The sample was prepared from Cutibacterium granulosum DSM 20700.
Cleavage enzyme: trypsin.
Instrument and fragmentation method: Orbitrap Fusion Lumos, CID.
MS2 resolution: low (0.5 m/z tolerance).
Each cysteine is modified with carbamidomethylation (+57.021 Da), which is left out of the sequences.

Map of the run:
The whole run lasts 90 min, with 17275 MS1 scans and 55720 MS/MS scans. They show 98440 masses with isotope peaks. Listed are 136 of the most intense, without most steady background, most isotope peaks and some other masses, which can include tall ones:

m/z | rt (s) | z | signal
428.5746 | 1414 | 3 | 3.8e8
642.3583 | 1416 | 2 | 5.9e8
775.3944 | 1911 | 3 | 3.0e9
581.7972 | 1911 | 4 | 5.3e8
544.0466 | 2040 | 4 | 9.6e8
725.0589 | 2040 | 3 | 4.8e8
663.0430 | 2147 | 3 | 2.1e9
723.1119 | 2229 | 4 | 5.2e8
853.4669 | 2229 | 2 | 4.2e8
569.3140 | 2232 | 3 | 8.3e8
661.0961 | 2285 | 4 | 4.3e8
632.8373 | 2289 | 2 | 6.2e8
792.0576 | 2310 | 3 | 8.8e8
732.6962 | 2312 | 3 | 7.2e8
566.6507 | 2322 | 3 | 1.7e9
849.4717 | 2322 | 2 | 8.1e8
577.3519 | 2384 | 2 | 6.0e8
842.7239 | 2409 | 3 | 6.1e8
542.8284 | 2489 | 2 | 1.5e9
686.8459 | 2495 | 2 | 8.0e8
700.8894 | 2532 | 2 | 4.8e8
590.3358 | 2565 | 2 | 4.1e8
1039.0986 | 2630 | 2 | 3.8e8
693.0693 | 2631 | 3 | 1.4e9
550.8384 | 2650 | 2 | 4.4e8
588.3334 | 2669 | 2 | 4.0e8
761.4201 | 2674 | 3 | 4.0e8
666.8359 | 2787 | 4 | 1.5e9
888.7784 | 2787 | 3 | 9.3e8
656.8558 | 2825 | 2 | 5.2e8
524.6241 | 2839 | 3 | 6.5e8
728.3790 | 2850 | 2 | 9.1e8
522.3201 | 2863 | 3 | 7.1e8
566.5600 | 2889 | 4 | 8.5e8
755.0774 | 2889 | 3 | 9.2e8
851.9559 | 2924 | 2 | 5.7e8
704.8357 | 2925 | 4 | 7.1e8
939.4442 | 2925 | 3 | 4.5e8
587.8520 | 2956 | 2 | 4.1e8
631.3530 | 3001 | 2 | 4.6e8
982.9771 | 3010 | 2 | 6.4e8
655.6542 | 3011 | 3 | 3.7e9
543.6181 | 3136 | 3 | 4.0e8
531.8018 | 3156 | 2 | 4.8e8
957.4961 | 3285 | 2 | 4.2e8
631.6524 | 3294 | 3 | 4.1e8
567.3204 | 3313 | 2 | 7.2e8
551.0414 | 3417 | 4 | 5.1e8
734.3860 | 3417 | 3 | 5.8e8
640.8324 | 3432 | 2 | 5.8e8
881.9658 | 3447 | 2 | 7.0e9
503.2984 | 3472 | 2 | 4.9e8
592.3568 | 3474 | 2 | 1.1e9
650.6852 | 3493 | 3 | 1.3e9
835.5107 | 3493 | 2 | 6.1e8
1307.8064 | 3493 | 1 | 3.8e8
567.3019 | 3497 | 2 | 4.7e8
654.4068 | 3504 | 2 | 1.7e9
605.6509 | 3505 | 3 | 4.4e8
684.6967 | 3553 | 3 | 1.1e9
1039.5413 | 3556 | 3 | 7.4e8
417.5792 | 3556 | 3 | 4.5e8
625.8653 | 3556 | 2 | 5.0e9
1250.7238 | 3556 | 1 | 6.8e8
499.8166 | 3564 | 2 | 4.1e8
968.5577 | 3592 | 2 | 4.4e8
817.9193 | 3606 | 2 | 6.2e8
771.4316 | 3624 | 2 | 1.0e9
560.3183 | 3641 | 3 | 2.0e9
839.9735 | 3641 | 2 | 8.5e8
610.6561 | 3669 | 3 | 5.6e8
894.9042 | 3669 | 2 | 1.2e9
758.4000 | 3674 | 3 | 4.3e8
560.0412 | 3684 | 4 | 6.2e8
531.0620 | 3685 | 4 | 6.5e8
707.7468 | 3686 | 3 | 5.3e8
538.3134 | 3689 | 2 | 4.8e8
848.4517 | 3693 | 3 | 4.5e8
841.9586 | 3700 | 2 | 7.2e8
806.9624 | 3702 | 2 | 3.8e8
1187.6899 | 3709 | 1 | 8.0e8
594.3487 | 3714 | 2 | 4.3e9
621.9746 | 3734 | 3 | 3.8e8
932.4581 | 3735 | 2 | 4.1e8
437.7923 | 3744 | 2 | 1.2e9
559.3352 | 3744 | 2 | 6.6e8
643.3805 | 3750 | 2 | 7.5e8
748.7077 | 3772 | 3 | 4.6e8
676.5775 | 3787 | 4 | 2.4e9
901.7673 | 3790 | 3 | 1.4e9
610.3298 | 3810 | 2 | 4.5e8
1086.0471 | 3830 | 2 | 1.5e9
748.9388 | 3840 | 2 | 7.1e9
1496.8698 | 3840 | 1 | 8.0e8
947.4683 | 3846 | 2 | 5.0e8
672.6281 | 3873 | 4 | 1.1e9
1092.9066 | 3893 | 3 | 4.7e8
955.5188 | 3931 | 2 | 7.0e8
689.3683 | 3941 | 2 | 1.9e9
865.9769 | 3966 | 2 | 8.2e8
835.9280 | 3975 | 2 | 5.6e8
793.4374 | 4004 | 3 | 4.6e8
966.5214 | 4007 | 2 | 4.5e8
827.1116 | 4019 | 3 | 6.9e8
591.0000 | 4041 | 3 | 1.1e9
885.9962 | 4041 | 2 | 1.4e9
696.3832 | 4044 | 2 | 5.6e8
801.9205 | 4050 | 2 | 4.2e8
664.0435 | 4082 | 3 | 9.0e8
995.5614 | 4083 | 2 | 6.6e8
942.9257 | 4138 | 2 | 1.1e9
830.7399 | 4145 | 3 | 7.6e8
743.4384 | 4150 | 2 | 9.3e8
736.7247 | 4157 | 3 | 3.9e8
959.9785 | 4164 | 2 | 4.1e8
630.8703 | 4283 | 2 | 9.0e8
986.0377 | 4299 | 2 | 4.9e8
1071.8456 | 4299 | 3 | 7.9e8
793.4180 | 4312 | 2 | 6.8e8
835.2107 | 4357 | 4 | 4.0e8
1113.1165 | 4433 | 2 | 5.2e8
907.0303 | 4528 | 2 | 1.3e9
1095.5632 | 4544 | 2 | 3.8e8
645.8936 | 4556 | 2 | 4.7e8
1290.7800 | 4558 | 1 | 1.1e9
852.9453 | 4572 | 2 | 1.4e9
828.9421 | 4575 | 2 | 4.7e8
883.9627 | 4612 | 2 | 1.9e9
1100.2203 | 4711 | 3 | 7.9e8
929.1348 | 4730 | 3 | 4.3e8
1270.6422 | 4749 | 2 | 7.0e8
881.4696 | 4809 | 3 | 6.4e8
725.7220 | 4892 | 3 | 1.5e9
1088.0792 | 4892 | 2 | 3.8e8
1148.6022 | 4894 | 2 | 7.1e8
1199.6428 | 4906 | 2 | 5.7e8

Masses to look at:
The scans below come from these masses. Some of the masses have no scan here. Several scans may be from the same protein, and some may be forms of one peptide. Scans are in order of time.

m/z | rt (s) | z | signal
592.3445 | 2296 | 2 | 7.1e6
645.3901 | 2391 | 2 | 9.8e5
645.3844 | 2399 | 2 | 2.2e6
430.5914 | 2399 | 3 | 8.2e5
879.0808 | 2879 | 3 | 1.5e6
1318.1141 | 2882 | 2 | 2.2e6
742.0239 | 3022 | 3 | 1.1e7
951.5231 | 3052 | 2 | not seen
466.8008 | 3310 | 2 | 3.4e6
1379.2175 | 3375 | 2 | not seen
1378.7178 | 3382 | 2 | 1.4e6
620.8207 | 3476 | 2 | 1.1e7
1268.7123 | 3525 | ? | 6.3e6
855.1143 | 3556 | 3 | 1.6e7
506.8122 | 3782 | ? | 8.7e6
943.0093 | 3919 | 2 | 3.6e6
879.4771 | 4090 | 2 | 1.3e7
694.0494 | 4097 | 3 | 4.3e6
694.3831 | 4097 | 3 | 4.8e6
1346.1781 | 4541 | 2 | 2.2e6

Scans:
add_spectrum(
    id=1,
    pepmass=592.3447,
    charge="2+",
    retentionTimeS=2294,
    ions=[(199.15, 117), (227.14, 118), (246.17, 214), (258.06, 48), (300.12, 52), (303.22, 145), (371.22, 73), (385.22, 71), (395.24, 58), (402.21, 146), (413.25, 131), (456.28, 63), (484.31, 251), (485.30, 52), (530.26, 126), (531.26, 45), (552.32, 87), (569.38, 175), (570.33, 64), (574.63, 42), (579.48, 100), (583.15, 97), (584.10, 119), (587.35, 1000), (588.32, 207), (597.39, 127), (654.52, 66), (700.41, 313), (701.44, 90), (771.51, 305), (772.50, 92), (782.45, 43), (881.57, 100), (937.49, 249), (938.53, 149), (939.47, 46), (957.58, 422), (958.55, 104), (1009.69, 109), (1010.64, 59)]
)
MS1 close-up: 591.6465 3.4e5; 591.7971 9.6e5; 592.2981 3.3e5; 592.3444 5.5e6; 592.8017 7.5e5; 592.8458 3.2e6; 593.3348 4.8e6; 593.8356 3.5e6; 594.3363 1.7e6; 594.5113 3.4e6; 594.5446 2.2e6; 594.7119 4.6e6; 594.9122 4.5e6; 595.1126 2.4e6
Top candidate: LLGEAIGQVQR (confidence 99%)
Protein: ATPase family associated with various cellular activities (AAA) (H641_00774, U1GJS7)
Ions assigned:
ion	m/z
a2	199.15
b2	227.14
y2	303.22
b4-H2O	395.24
y3	402.21
b4	413.25
a5	456.28
b5	484.31
b5 iso1	485.30
y4	530.26
y4 iso1	531.26
a6 or y5-H2O	569.38
y5	587.35
y5 iso1	588.32
b6	597.39
b7	654.52
y6	700.41
y6 iso1	701.44
y7	771.51
y7 iso1	772.50
b8	782.45
b9	881.57
y9	957.58
y9 iso1	958.55
b10	1009.69
b10 iso1	1010.64

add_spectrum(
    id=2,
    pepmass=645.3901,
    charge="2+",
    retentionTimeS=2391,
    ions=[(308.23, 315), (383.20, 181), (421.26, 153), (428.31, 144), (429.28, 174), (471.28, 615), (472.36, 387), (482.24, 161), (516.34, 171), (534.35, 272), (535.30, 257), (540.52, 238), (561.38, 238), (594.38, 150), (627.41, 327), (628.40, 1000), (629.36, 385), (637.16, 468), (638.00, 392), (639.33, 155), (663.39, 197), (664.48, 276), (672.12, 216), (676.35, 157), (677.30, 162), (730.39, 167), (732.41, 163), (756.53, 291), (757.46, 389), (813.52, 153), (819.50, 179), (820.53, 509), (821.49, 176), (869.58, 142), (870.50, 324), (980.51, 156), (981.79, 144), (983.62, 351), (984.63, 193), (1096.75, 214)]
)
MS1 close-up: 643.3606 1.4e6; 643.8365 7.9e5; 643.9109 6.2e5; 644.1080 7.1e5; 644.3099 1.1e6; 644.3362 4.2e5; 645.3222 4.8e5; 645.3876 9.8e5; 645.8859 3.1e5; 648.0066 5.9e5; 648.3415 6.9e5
Top candidate: GHILLEGVPGVAK (confidence 55%); alternatively another sequence or form (confidence 45%)
Protein: ATPase family associated with various cellular activities (AAA) (H641_00774, U1GJS7), if the peptide is right
Ions assigned:
ion	m/z
b3	308.23
b4	421.26
y5	471.28
b5-H2O	516.34
b5	534.35
y7	627.41
b6	663.39
y8	756.53
b8	819.50
y9	869.58

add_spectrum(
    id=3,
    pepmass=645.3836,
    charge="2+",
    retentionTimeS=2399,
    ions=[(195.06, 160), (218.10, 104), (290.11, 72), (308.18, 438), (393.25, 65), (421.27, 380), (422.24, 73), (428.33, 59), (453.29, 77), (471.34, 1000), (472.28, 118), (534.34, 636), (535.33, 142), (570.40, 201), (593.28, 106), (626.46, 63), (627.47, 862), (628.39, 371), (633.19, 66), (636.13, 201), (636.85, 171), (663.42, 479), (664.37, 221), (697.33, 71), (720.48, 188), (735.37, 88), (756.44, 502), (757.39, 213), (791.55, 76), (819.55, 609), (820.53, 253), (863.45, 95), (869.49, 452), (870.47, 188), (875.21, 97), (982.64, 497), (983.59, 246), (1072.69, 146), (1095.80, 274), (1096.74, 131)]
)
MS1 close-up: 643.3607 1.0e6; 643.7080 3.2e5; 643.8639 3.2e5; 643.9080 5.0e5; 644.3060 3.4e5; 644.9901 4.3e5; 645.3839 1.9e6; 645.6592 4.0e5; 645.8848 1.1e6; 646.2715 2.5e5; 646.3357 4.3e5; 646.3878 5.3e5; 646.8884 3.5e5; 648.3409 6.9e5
Top candidate: GHILLEGVPGVAK (confidence 99%)
Protein: ATPase family associated with various cellular activities (AAA) (H641_00774, U1GJS7)
Ions assigned:
ion	m/z
b2	195.06
y2	218.10
b3-H2O	290.11
b3	308.18
a4	393.25
b4	421.27
b4 iso1	422.24
y5-H2O	453.29
y5	471.34
y5 iso1	472.28
b5	534.34
b5 iso1	535.33
y6	570.40
y7	627.47
y7 iso1	628.39
b6	663.42
b6 iso1	664.37
b7	720.48
y8	756.44
y8 iso1	757.39
a8	791.55
b8	819.55
b8 iso1	820.53
y9	869.49
y9 iso1	870.47
y10	982.64
y10 iso1	983.59
b11	1072.69
y11	1095.80
y11 iso1	1096.74

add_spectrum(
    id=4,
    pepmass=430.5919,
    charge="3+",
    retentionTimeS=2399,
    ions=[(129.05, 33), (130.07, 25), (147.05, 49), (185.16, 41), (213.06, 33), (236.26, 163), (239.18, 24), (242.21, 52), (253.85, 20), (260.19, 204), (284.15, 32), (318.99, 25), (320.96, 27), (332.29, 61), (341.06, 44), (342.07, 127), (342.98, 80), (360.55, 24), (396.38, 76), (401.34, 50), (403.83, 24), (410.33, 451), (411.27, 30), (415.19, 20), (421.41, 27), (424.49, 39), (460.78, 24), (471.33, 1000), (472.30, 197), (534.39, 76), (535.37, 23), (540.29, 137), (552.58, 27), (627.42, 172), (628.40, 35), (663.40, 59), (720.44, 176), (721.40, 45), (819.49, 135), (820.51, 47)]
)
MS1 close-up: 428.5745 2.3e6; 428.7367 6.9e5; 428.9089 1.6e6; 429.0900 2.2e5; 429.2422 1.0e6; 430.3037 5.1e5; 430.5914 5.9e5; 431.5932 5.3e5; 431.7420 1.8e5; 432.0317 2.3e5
Same neutral mass as scan 3, in a different charge state and at about the same time. The peaks in common include that scan's b4, b5, b6, b7, b8, y5 and y7.
Top candidate: GHILLEGVPGVAK (confidence 99%)
Protein: ATPase family associated with various cellular activities (AAA) (H641_00774, U1GJS7)
Ions assigned:
ion	m/z
y1	147.05
y5++	236.26
b6++	332.29
b8++	410.33
b4	421.41
y5	471.33
y5 iso1	472.30
b5	534.39
b5 iso1	535.37
y7	627.42
y7 iso1	628.40
b6	663.40
b7	720.44
b7 iso1	721.40
b8	819.49
b8 iso1	820.51

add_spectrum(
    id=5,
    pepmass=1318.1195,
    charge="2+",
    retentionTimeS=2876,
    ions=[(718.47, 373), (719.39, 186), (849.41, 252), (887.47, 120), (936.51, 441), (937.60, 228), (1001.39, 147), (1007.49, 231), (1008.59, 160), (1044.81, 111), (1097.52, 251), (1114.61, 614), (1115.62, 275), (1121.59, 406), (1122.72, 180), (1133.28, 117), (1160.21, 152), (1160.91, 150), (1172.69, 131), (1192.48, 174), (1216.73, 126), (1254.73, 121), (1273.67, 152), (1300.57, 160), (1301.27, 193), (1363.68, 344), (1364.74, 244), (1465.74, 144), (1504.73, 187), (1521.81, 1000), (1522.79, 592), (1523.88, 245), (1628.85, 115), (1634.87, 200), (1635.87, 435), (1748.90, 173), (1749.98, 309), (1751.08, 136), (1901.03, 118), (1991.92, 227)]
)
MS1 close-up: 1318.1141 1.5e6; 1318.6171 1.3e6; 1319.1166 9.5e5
Top candidate: APFEISGGQNIGTGNANASMSNAEAAR (confidence 90%)
Protein: ATPase family associated with various cellular activities (AAA) (H641_00774, U1GJS7)
Ions assigned:
ion	m/z
y7	718.47
y7 iso1	719.39
y8	849.41
b9	887.47
y9	936.51
y9 iso1	937.60
y10	1007.49
y10 iso1	1008.59
b11-NH3	1097.52
b11	1114.61
b11 iso1	1115.62
y11	1121.59
y11 iso1	1122.72
y24++	1160.91
y12	1192.48
b13-H2O	1254.73
y26-H2O++	1273.67
y14	1363.68
y14 iso1	1364.74
y16-NH3	1504.73
y16	1521.81
y16 iso1	1522.79
b17	1628.85
y17	1634.87
y18	1748.90

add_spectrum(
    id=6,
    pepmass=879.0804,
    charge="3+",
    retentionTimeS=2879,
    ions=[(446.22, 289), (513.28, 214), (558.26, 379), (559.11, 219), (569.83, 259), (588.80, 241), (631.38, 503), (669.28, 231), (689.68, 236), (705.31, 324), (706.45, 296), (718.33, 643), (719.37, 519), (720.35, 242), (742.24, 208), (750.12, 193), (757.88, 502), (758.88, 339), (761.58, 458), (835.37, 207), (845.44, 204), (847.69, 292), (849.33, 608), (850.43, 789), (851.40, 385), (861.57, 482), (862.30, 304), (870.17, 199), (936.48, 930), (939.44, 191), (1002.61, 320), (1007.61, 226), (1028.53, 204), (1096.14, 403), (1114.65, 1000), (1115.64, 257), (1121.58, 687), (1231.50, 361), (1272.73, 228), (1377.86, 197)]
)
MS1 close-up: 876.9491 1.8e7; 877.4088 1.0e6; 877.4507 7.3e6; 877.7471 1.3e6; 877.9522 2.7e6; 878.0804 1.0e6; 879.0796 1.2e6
The same neutral mass as scan 5, at another charge and at about the same time. Shared peaks include that scan's b11, y7, y8, y9, y10 and y11.
Top candidate: APFEISGGQNIGTGNANASMSNAEAAR (confidence 90%)
Protein: ATPase family associated with various cellular activities (AAA) (H641_00774, U1GJS7)
Ions assigned:
ion	m/z
y4	446.22
b5	558.26
y6	631.38
y7	718.33
b16++	757.88
y16++	761.58
y8	849.33
b18++	850.43
y9	936.48
y10	1007.61
y23++	1096.14
b11	1114.65
b11 iso1	1115.64
y11	1121.58
b26++	1231.50
b13	1272.73

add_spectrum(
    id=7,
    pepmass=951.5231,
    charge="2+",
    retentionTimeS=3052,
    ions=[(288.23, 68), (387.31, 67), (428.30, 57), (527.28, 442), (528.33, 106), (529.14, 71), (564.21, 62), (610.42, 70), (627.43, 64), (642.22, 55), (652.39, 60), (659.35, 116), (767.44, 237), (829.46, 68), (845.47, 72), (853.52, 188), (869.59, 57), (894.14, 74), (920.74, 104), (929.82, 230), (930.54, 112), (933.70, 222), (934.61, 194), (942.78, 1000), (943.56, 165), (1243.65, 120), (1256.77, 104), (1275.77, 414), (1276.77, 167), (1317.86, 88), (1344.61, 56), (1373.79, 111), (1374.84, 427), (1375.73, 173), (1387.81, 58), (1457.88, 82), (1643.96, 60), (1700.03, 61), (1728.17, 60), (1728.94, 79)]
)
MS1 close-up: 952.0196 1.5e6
Top candidate: QITGARPWYAVTIGNVR (confidence 90%)
Protein: Metallophosphoesterase (H641_02438, U1GI01)
Ions assigned:
ion	m/z
y4-NH3	428.30
b6-NH3	610.42
b6	627.43
y6-NH3	642.22
y6	659.35
y8	829.46
p-H2O++	942.78
b11	1243.65
y11	1275.77
y11 iso1	1276.77
b12	1344.61
b13	1457.88
y15-NH3	1643.96
a16	1700.03
b16	1728.17

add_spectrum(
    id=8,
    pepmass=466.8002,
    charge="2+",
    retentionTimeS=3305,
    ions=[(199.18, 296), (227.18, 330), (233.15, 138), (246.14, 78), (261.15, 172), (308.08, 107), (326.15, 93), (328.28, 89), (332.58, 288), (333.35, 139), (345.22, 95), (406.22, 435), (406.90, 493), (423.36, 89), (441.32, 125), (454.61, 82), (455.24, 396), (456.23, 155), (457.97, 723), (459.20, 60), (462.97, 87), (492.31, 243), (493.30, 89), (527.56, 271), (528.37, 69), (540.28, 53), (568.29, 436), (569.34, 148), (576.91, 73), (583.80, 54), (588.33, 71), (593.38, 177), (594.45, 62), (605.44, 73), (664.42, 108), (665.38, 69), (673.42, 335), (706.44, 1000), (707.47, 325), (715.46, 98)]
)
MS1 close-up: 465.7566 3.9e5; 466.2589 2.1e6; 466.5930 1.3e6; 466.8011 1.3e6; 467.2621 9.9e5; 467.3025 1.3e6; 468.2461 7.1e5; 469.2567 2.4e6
Top candidate: LITLFVAR (confidence 99%)
Protein: Metallophosphoesterase (H641_02438, U1GI01)
Ions assigned:
ion	m/z
a2	199.18
b2	227.18
y2	246.14
b3	328.28
y3	345.22
b4-H2O	423.36
b4	441.32
p-H2O++	457.97
y4	492.31
y4 iso1	493.30
y5	605.44
y6	706.44
y6 iso1	707.47

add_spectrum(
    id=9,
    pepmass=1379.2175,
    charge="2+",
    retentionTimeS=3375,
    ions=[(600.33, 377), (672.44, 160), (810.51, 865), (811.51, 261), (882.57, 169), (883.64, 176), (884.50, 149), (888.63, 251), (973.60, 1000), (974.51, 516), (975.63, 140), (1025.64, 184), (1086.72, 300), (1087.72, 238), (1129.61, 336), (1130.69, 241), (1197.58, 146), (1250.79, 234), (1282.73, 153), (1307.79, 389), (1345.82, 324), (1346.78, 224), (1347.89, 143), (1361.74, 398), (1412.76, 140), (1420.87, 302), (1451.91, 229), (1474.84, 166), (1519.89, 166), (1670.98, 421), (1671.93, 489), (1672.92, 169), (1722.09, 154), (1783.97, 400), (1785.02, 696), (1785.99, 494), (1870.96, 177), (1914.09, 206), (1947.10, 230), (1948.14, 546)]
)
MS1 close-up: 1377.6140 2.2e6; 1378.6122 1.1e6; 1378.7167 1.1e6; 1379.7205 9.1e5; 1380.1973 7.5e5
Top candidate: KPFSVIATQN[+0.9840]PVESEGVYPLPEAQR (confidence 55%); alternatively KPFSVIATQNPVESEGVYPLPEAQR via the M+1 peak (confidence 35%)
The extra dalton could be deamidation or an isotope peak.
Protein: ATPase family associated with various cellular activities (AAA) (H641_00774, U1GJS7)
Ions assigned (first sequence):
ion	m/z
y5	600.33
b6	672.44
y7	810.51
y7 iso1	811.51
y8	973.60
y8 iso1	974.51
b10	1087.72
y10	1129.61
y10 iso1	1130.69
y12	1345.82
y12 iso1	1346.78
b13	1412.76
y13	1474.84
y15	1670.98
y15 iso1	1671.93
b17	1785.02
y16	1785.99
y17	1914.09
b18	1948.14

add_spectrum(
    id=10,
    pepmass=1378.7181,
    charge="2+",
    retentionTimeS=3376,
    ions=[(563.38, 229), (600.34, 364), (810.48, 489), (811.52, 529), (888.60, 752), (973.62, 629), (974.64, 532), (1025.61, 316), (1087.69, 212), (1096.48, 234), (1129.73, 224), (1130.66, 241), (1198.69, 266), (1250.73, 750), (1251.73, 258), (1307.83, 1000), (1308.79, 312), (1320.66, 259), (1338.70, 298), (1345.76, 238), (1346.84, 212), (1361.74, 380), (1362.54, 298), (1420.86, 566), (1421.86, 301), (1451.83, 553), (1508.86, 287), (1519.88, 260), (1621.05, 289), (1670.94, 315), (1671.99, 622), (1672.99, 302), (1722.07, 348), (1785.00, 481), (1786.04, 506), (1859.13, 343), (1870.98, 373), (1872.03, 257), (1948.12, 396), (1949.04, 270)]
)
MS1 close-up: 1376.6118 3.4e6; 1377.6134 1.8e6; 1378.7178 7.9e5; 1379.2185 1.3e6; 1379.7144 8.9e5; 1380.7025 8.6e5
Top candidate: KPFSVIATQNPVESEGVYPLPEAQR (confidence 90%)
Protein: ATPase family associated with various cellular activities (AAA) (H641_00774, U1GJS7)
Ions assigned:
ion	m/z
y5	600.34
y7	810.48
y8	973.62
y10	1129.73
y12	1345.76
y12 iso1	1346.84
y15	1670.94
y16	1785.00
y16 iso1	1786.04

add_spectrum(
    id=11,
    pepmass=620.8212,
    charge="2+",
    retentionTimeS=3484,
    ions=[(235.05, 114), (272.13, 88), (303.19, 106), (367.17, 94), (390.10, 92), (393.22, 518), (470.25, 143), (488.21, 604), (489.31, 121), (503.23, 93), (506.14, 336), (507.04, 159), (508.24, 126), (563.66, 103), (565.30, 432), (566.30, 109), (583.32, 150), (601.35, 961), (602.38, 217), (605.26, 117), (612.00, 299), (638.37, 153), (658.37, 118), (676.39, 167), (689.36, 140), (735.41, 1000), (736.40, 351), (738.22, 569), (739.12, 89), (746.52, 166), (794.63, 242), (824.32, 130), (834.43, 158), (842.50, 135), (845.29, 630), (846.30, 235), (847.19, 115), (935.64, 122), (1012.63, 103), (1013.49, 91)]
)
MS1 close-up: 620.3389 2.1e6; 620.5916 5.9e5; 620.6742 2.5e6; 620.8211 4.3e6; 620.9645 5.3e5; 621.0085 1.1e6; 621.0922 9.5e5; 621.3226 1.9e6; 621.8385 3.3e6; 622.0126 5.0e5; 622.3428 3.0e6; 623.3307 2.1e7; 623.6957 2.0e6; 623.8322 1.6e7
Top candidate: SFATVLGGDFAR (confidence 99%)
Protein: ATPase family associated with various cellular activities (AAA) (H641_00774, U1GJS7)
Ions assigned:
ion	m/z
b2	235.05
y3	393.22
b5-H2O	488.21
b5-H2O iso1	489.31
b5	506.14
y4	508.24
y5	565.30
y5 iso1	566.30
b6-H2O	601.35
b6-H2O iso1	602.38
y6-NH3	605.26
p-H2O++	612.00
b7-H2O	658.37
b7	676.39
y7	735.41
y7 iso1	736.40
y8	834.43
y9	935.64

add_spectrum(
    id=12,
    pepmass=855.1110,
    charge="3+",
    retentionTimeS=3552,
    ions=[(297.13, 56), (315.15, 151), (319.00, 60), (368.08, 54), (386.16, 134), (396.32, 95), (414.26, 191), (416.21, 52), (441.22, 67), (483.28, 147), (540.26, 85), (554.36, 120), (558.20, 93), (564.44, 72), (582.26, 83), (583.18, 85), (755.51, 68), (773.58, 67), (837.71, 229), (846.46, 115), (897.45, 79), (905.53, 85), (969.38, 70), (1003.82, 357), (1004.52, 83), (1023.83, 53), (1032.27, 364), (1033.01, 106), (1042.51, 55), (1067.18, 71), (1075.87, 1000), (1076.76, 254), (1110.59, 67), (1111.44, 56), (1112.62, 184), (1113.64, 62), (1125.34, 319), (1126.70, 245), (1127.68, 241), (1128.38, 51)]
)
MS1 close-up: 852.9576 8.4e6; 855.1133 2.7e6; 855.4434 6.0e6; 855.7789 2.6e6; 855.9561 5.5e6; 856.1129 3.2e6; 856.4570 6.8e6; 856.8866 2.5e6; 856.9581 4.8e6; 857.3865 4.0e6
Top candidate: not identified

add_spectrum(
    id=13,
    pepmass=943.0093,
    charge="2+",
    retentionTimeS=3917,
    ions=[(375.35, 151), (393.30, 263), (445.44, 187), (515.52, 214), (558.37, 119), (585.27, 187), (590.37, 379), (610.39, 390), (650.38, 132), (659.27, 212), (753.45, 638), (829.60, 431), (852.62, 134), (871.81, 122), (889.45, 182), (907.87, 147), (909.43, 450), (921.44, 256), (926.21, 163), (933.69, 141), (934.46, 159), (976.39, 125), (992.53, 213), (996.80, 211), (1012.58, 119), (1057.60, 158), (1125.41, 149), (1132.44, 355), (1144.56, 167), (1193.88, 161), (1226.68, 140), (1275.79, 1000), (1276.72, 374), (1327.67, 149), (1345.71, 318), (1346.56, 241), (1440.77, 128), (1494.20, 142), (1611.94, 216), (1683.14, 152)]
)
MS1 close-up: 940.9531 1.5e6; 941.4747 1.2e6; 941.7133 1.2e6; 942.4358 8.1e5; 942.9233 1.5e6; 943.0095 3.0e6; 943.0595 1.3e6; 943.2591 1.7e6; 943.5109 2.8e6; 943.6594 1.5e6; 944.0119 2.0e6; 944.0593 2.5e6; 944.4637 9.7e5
Compared with scan 7, this peptide measures about 17.03 Da lighter. Recurring here: scan 7's y8 and y11. Moved by the same mass: that scan's b6 to 610.39, b11 to 1226.68, b12 to 1327.67, b13 to 1440.77.
Top candidate: [-17.0265]-QITGARPWYAVTIGNVR (confidence 90%)
Protein: Metallophosphoesterase (H641_02438, U1GI01)
Ions assigned:
ion	m/z
y4	445.44
y5	558.37
b6	610.39
y8	829.60
y9	992.53
b11	1226.68
y11	1275.79
y11 iso1	1276.72
b12	1327.67
b13	1440.77
b15	1611.94

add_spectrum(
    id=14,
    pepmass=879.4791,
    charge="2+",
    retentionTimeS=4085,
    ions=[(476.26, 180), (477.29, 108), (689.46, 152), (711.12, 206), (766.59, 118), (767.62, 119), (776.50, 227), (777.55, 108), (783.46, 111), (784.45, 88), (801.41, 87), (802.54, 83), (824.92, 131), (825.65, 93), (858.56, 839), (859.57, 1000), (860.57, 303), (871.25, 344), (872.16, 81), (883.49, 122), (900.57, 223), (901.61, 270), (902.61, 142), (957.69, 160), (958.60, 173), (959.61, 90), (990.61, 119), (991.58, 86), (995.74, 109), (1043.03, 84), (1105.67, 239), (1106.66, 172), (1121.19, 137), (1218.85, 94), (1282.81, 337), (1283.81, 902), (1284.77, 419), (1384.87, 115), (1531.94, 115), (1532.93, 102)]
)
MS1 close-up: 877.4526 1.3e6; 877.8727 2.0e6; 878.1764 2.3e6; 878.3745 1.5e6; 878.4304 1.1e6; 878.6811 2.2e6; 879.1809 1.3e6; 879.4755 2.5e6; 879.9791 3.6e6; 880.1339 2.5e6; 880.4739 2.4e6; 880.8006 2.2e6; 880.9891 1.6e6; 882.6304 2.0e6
Top candidate: VQFTPDLVPSDIIGTR (confidence 60%); alternatively another sequence or form (confidence 40%)
Protein: ATPase family associated with various cellular activities (AAA) (H641_00774, U1GJS7), if the peptide is right
Ions assigned:
ion	m/z
b4	476.26
b7-H2O	783.46
b7	801.41
y8	858.56
b8-NH3	883.49
b8	900.57
y9	957.69
y12	1282.81

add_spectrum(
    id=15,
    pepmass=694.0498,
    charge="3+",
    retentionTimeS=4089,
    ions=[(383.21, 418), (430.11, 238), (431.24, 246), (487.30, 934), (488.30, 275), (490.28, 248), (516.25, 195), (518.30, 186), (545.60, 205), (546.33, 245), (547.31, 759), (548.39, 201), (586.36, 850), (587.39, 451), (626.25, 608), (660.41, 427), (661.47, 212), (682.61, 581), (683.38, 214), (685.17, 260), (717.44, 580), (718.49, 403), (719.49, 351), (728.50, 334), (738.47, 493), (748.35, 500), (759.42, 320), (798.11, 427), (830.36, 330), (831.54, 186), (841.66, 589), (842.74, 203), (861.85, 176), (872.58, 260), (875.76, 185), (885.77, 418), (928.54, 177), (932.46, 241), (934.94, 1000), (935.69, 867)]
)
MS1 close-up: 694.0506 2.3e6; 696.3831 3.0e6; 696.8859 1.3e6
Top candidate: VIVGQEHMVEQLMVGVLAK (confidence 99%)
Protein: ATPase family associated with various cellular activities (AAA) (H641_00774, U1GJS7)
Ions assigned:
ion	m/z
y5	487.30
y5 iso1	488.30
y6	586.36
b6 or b11++	626.25
b12++	682.61
y7	717.44
b13++	748.35
y8	830.36
y8 iso1	831.54
b17++	932.46
y17++	934.94

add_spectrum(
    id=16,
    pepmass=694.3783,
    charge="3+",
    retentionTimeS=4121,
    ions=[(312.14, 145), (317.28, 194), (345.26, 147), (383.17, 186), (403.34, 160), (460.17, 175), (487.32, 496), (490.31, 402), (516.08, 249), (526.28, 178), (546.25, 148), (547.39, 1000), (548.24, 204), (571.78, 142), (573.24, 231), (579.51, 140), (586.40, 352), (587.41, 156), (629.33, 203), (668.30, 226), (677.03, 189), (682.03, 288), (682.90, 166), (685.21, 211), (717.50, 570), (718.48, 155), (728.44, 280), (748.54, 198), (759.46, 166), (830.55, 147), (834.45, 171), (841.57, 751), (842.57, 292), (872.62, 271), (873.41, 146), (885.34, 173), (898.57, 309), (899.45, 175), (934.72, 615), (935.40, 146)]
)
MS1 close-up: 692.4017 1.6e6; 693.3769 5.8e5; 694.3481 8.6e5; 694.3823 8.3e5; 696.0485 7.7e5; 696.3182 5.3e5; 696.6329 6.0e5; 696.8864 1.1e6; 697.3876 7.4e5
Relative to scan 15, the neutral mass is about 0.99 Da heavier. Shared peaks include that scan's b13++, y5, y6, y7, y8 and y17++.
Top candidate: VIVGQEHMVEQ[+0.9840]LMVGVLAK (confidence 70%); alternatively VIVGQ[+0.9840]EHMVEQLMVGVLAK (confidence 10%); alternatively another sequence or form (confidence 20%)
Localization is not certain.
Protein: ATPase family associated with various cellular activities (AAA) (H641_00774, U1GJS7), if the peptide is right
Ions assigned (first sequence):
ion	m/z
b3	312.14
y5	487.32
y15+++	571.78
y6	586.40
y6 iso1	587.41
y7	717.50
y7 iso1	718.48
y13++	728.44
b13++	748.54
y8	830.55
y16++	885.34
y17++	934.72

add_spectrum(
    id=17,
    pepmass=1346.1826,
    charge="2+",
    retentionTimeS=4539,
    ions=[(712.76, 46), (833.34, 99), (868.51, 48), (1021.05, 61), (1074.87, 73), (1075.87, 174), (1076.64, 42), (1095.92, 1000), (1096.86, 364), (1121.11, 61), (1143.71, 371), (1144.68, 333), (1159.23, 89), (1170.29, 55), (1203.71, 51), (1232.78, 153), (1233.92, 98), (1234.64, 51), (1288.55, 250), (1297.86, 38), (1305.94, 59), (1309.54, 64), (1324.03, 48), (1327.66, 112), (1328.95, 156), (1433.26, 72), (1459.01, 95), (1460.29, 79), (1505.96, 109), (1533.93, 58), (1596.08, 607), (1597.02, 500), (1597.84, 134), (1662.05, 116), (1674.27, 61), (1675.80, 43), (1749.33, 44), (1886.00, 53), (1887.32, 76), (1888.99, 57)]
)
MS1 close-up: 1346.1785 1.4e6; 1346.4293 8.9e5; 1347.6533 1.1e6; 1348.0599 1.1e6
Top candidate: no peptide assigned

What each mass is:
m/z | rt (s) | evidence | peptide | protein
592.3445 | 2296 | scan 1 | LLGEAIGQVQR | ATPase family associated with various cellular activities (AAA) (U1GJS7)
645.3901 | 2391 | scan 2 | GHILLEGVPGVAK (uncertain) | ATPase family associated with various cellular activities (AAA) (U1GJS7), if the peptide is right
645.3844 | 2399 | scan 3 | GHILLEGVPGVAK | ATPase family associated with various cellular activities (AAA) (U1GJS7)
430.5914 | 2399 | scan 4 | GHILLEGVPGVAK | ATPase family associated with various cellular activities (AAA) (U1GJS7)
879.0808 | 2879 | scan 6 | APFEISGGQNIGTGNANASMSNAEAAR | ATPase family associated with various cellular activities (AAA) (U1GJS7)
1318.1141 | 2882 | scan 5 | APFEISGGQNIGTGNANASMSNAEAAR | ATPase family associated with various cellular activities (AAA) (U1GJS7)
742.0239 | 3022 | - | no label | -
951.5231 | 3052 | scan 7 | QITGARPWYAVTIGNVR | Metallophosphoesterase (U1GI01)
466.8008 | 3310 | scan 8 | LITLFVAR | Metallophosphoesterase (U1GI01)
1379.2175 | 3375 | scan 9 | KPFSVIATQN[+0.9840]PVESEGVYPLPEAQR (uncertain) | ATPase family associated with various cellular activities (AAA) (U1GJS7)
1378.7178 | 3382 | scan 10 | KPFSVIATQNPVESEGVYPLPEAQR | ATPase family associated with various cellular activities (AAA) (U1GJS7)
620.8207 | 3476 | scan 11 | SFATVLGGDFAR | ATPase family associated with various cellular activities (AAA) (U1GJS7)
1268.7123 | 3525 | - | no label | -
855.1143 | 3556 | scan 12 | no label | -
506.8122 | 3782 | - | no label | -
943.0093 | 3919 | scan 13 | [-17.0265]-QITGARPWYAVTIGNVR | Metallophosphoesterase (U1GI01)
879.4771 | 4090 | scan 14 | VQFTPDLVPSDIIGTR (uncertain) | ATPase family associated with various cellular activities (AAA) (U1GJS7), if the peptide is right
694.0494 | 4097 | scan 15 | VIVGQEHMVEQLMVGVLAK | ATPase family associated with various cellular activities (AAA) (U1GJS7)
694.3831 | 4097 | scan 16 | VIVGQEHMVEQ[+0.9840]LMVGVLAK (uncertain) | ATPase family associated with various cellular activities (AAA) (U1GJS7), if the peptide is right
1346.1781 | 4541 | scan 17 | no label | -

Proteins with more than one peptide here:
- Scans 1, 3, 4, 5, 6, 9, 10, 11 and 15: 6 peptides of ATPase family associated with various cellular activities (AAA) (H641_00774, U1GJS7). These scans cover residues 16-85, 91-102 and 175-199 of its 377 residues. Scans 2, 14 and 16 may belong here too.
- Scans 7, 8 and 13: 2 peptides of Metallophosphoesterase (H641_02438, U1GI01). These scans cover residues 211-235 of its 490 residues.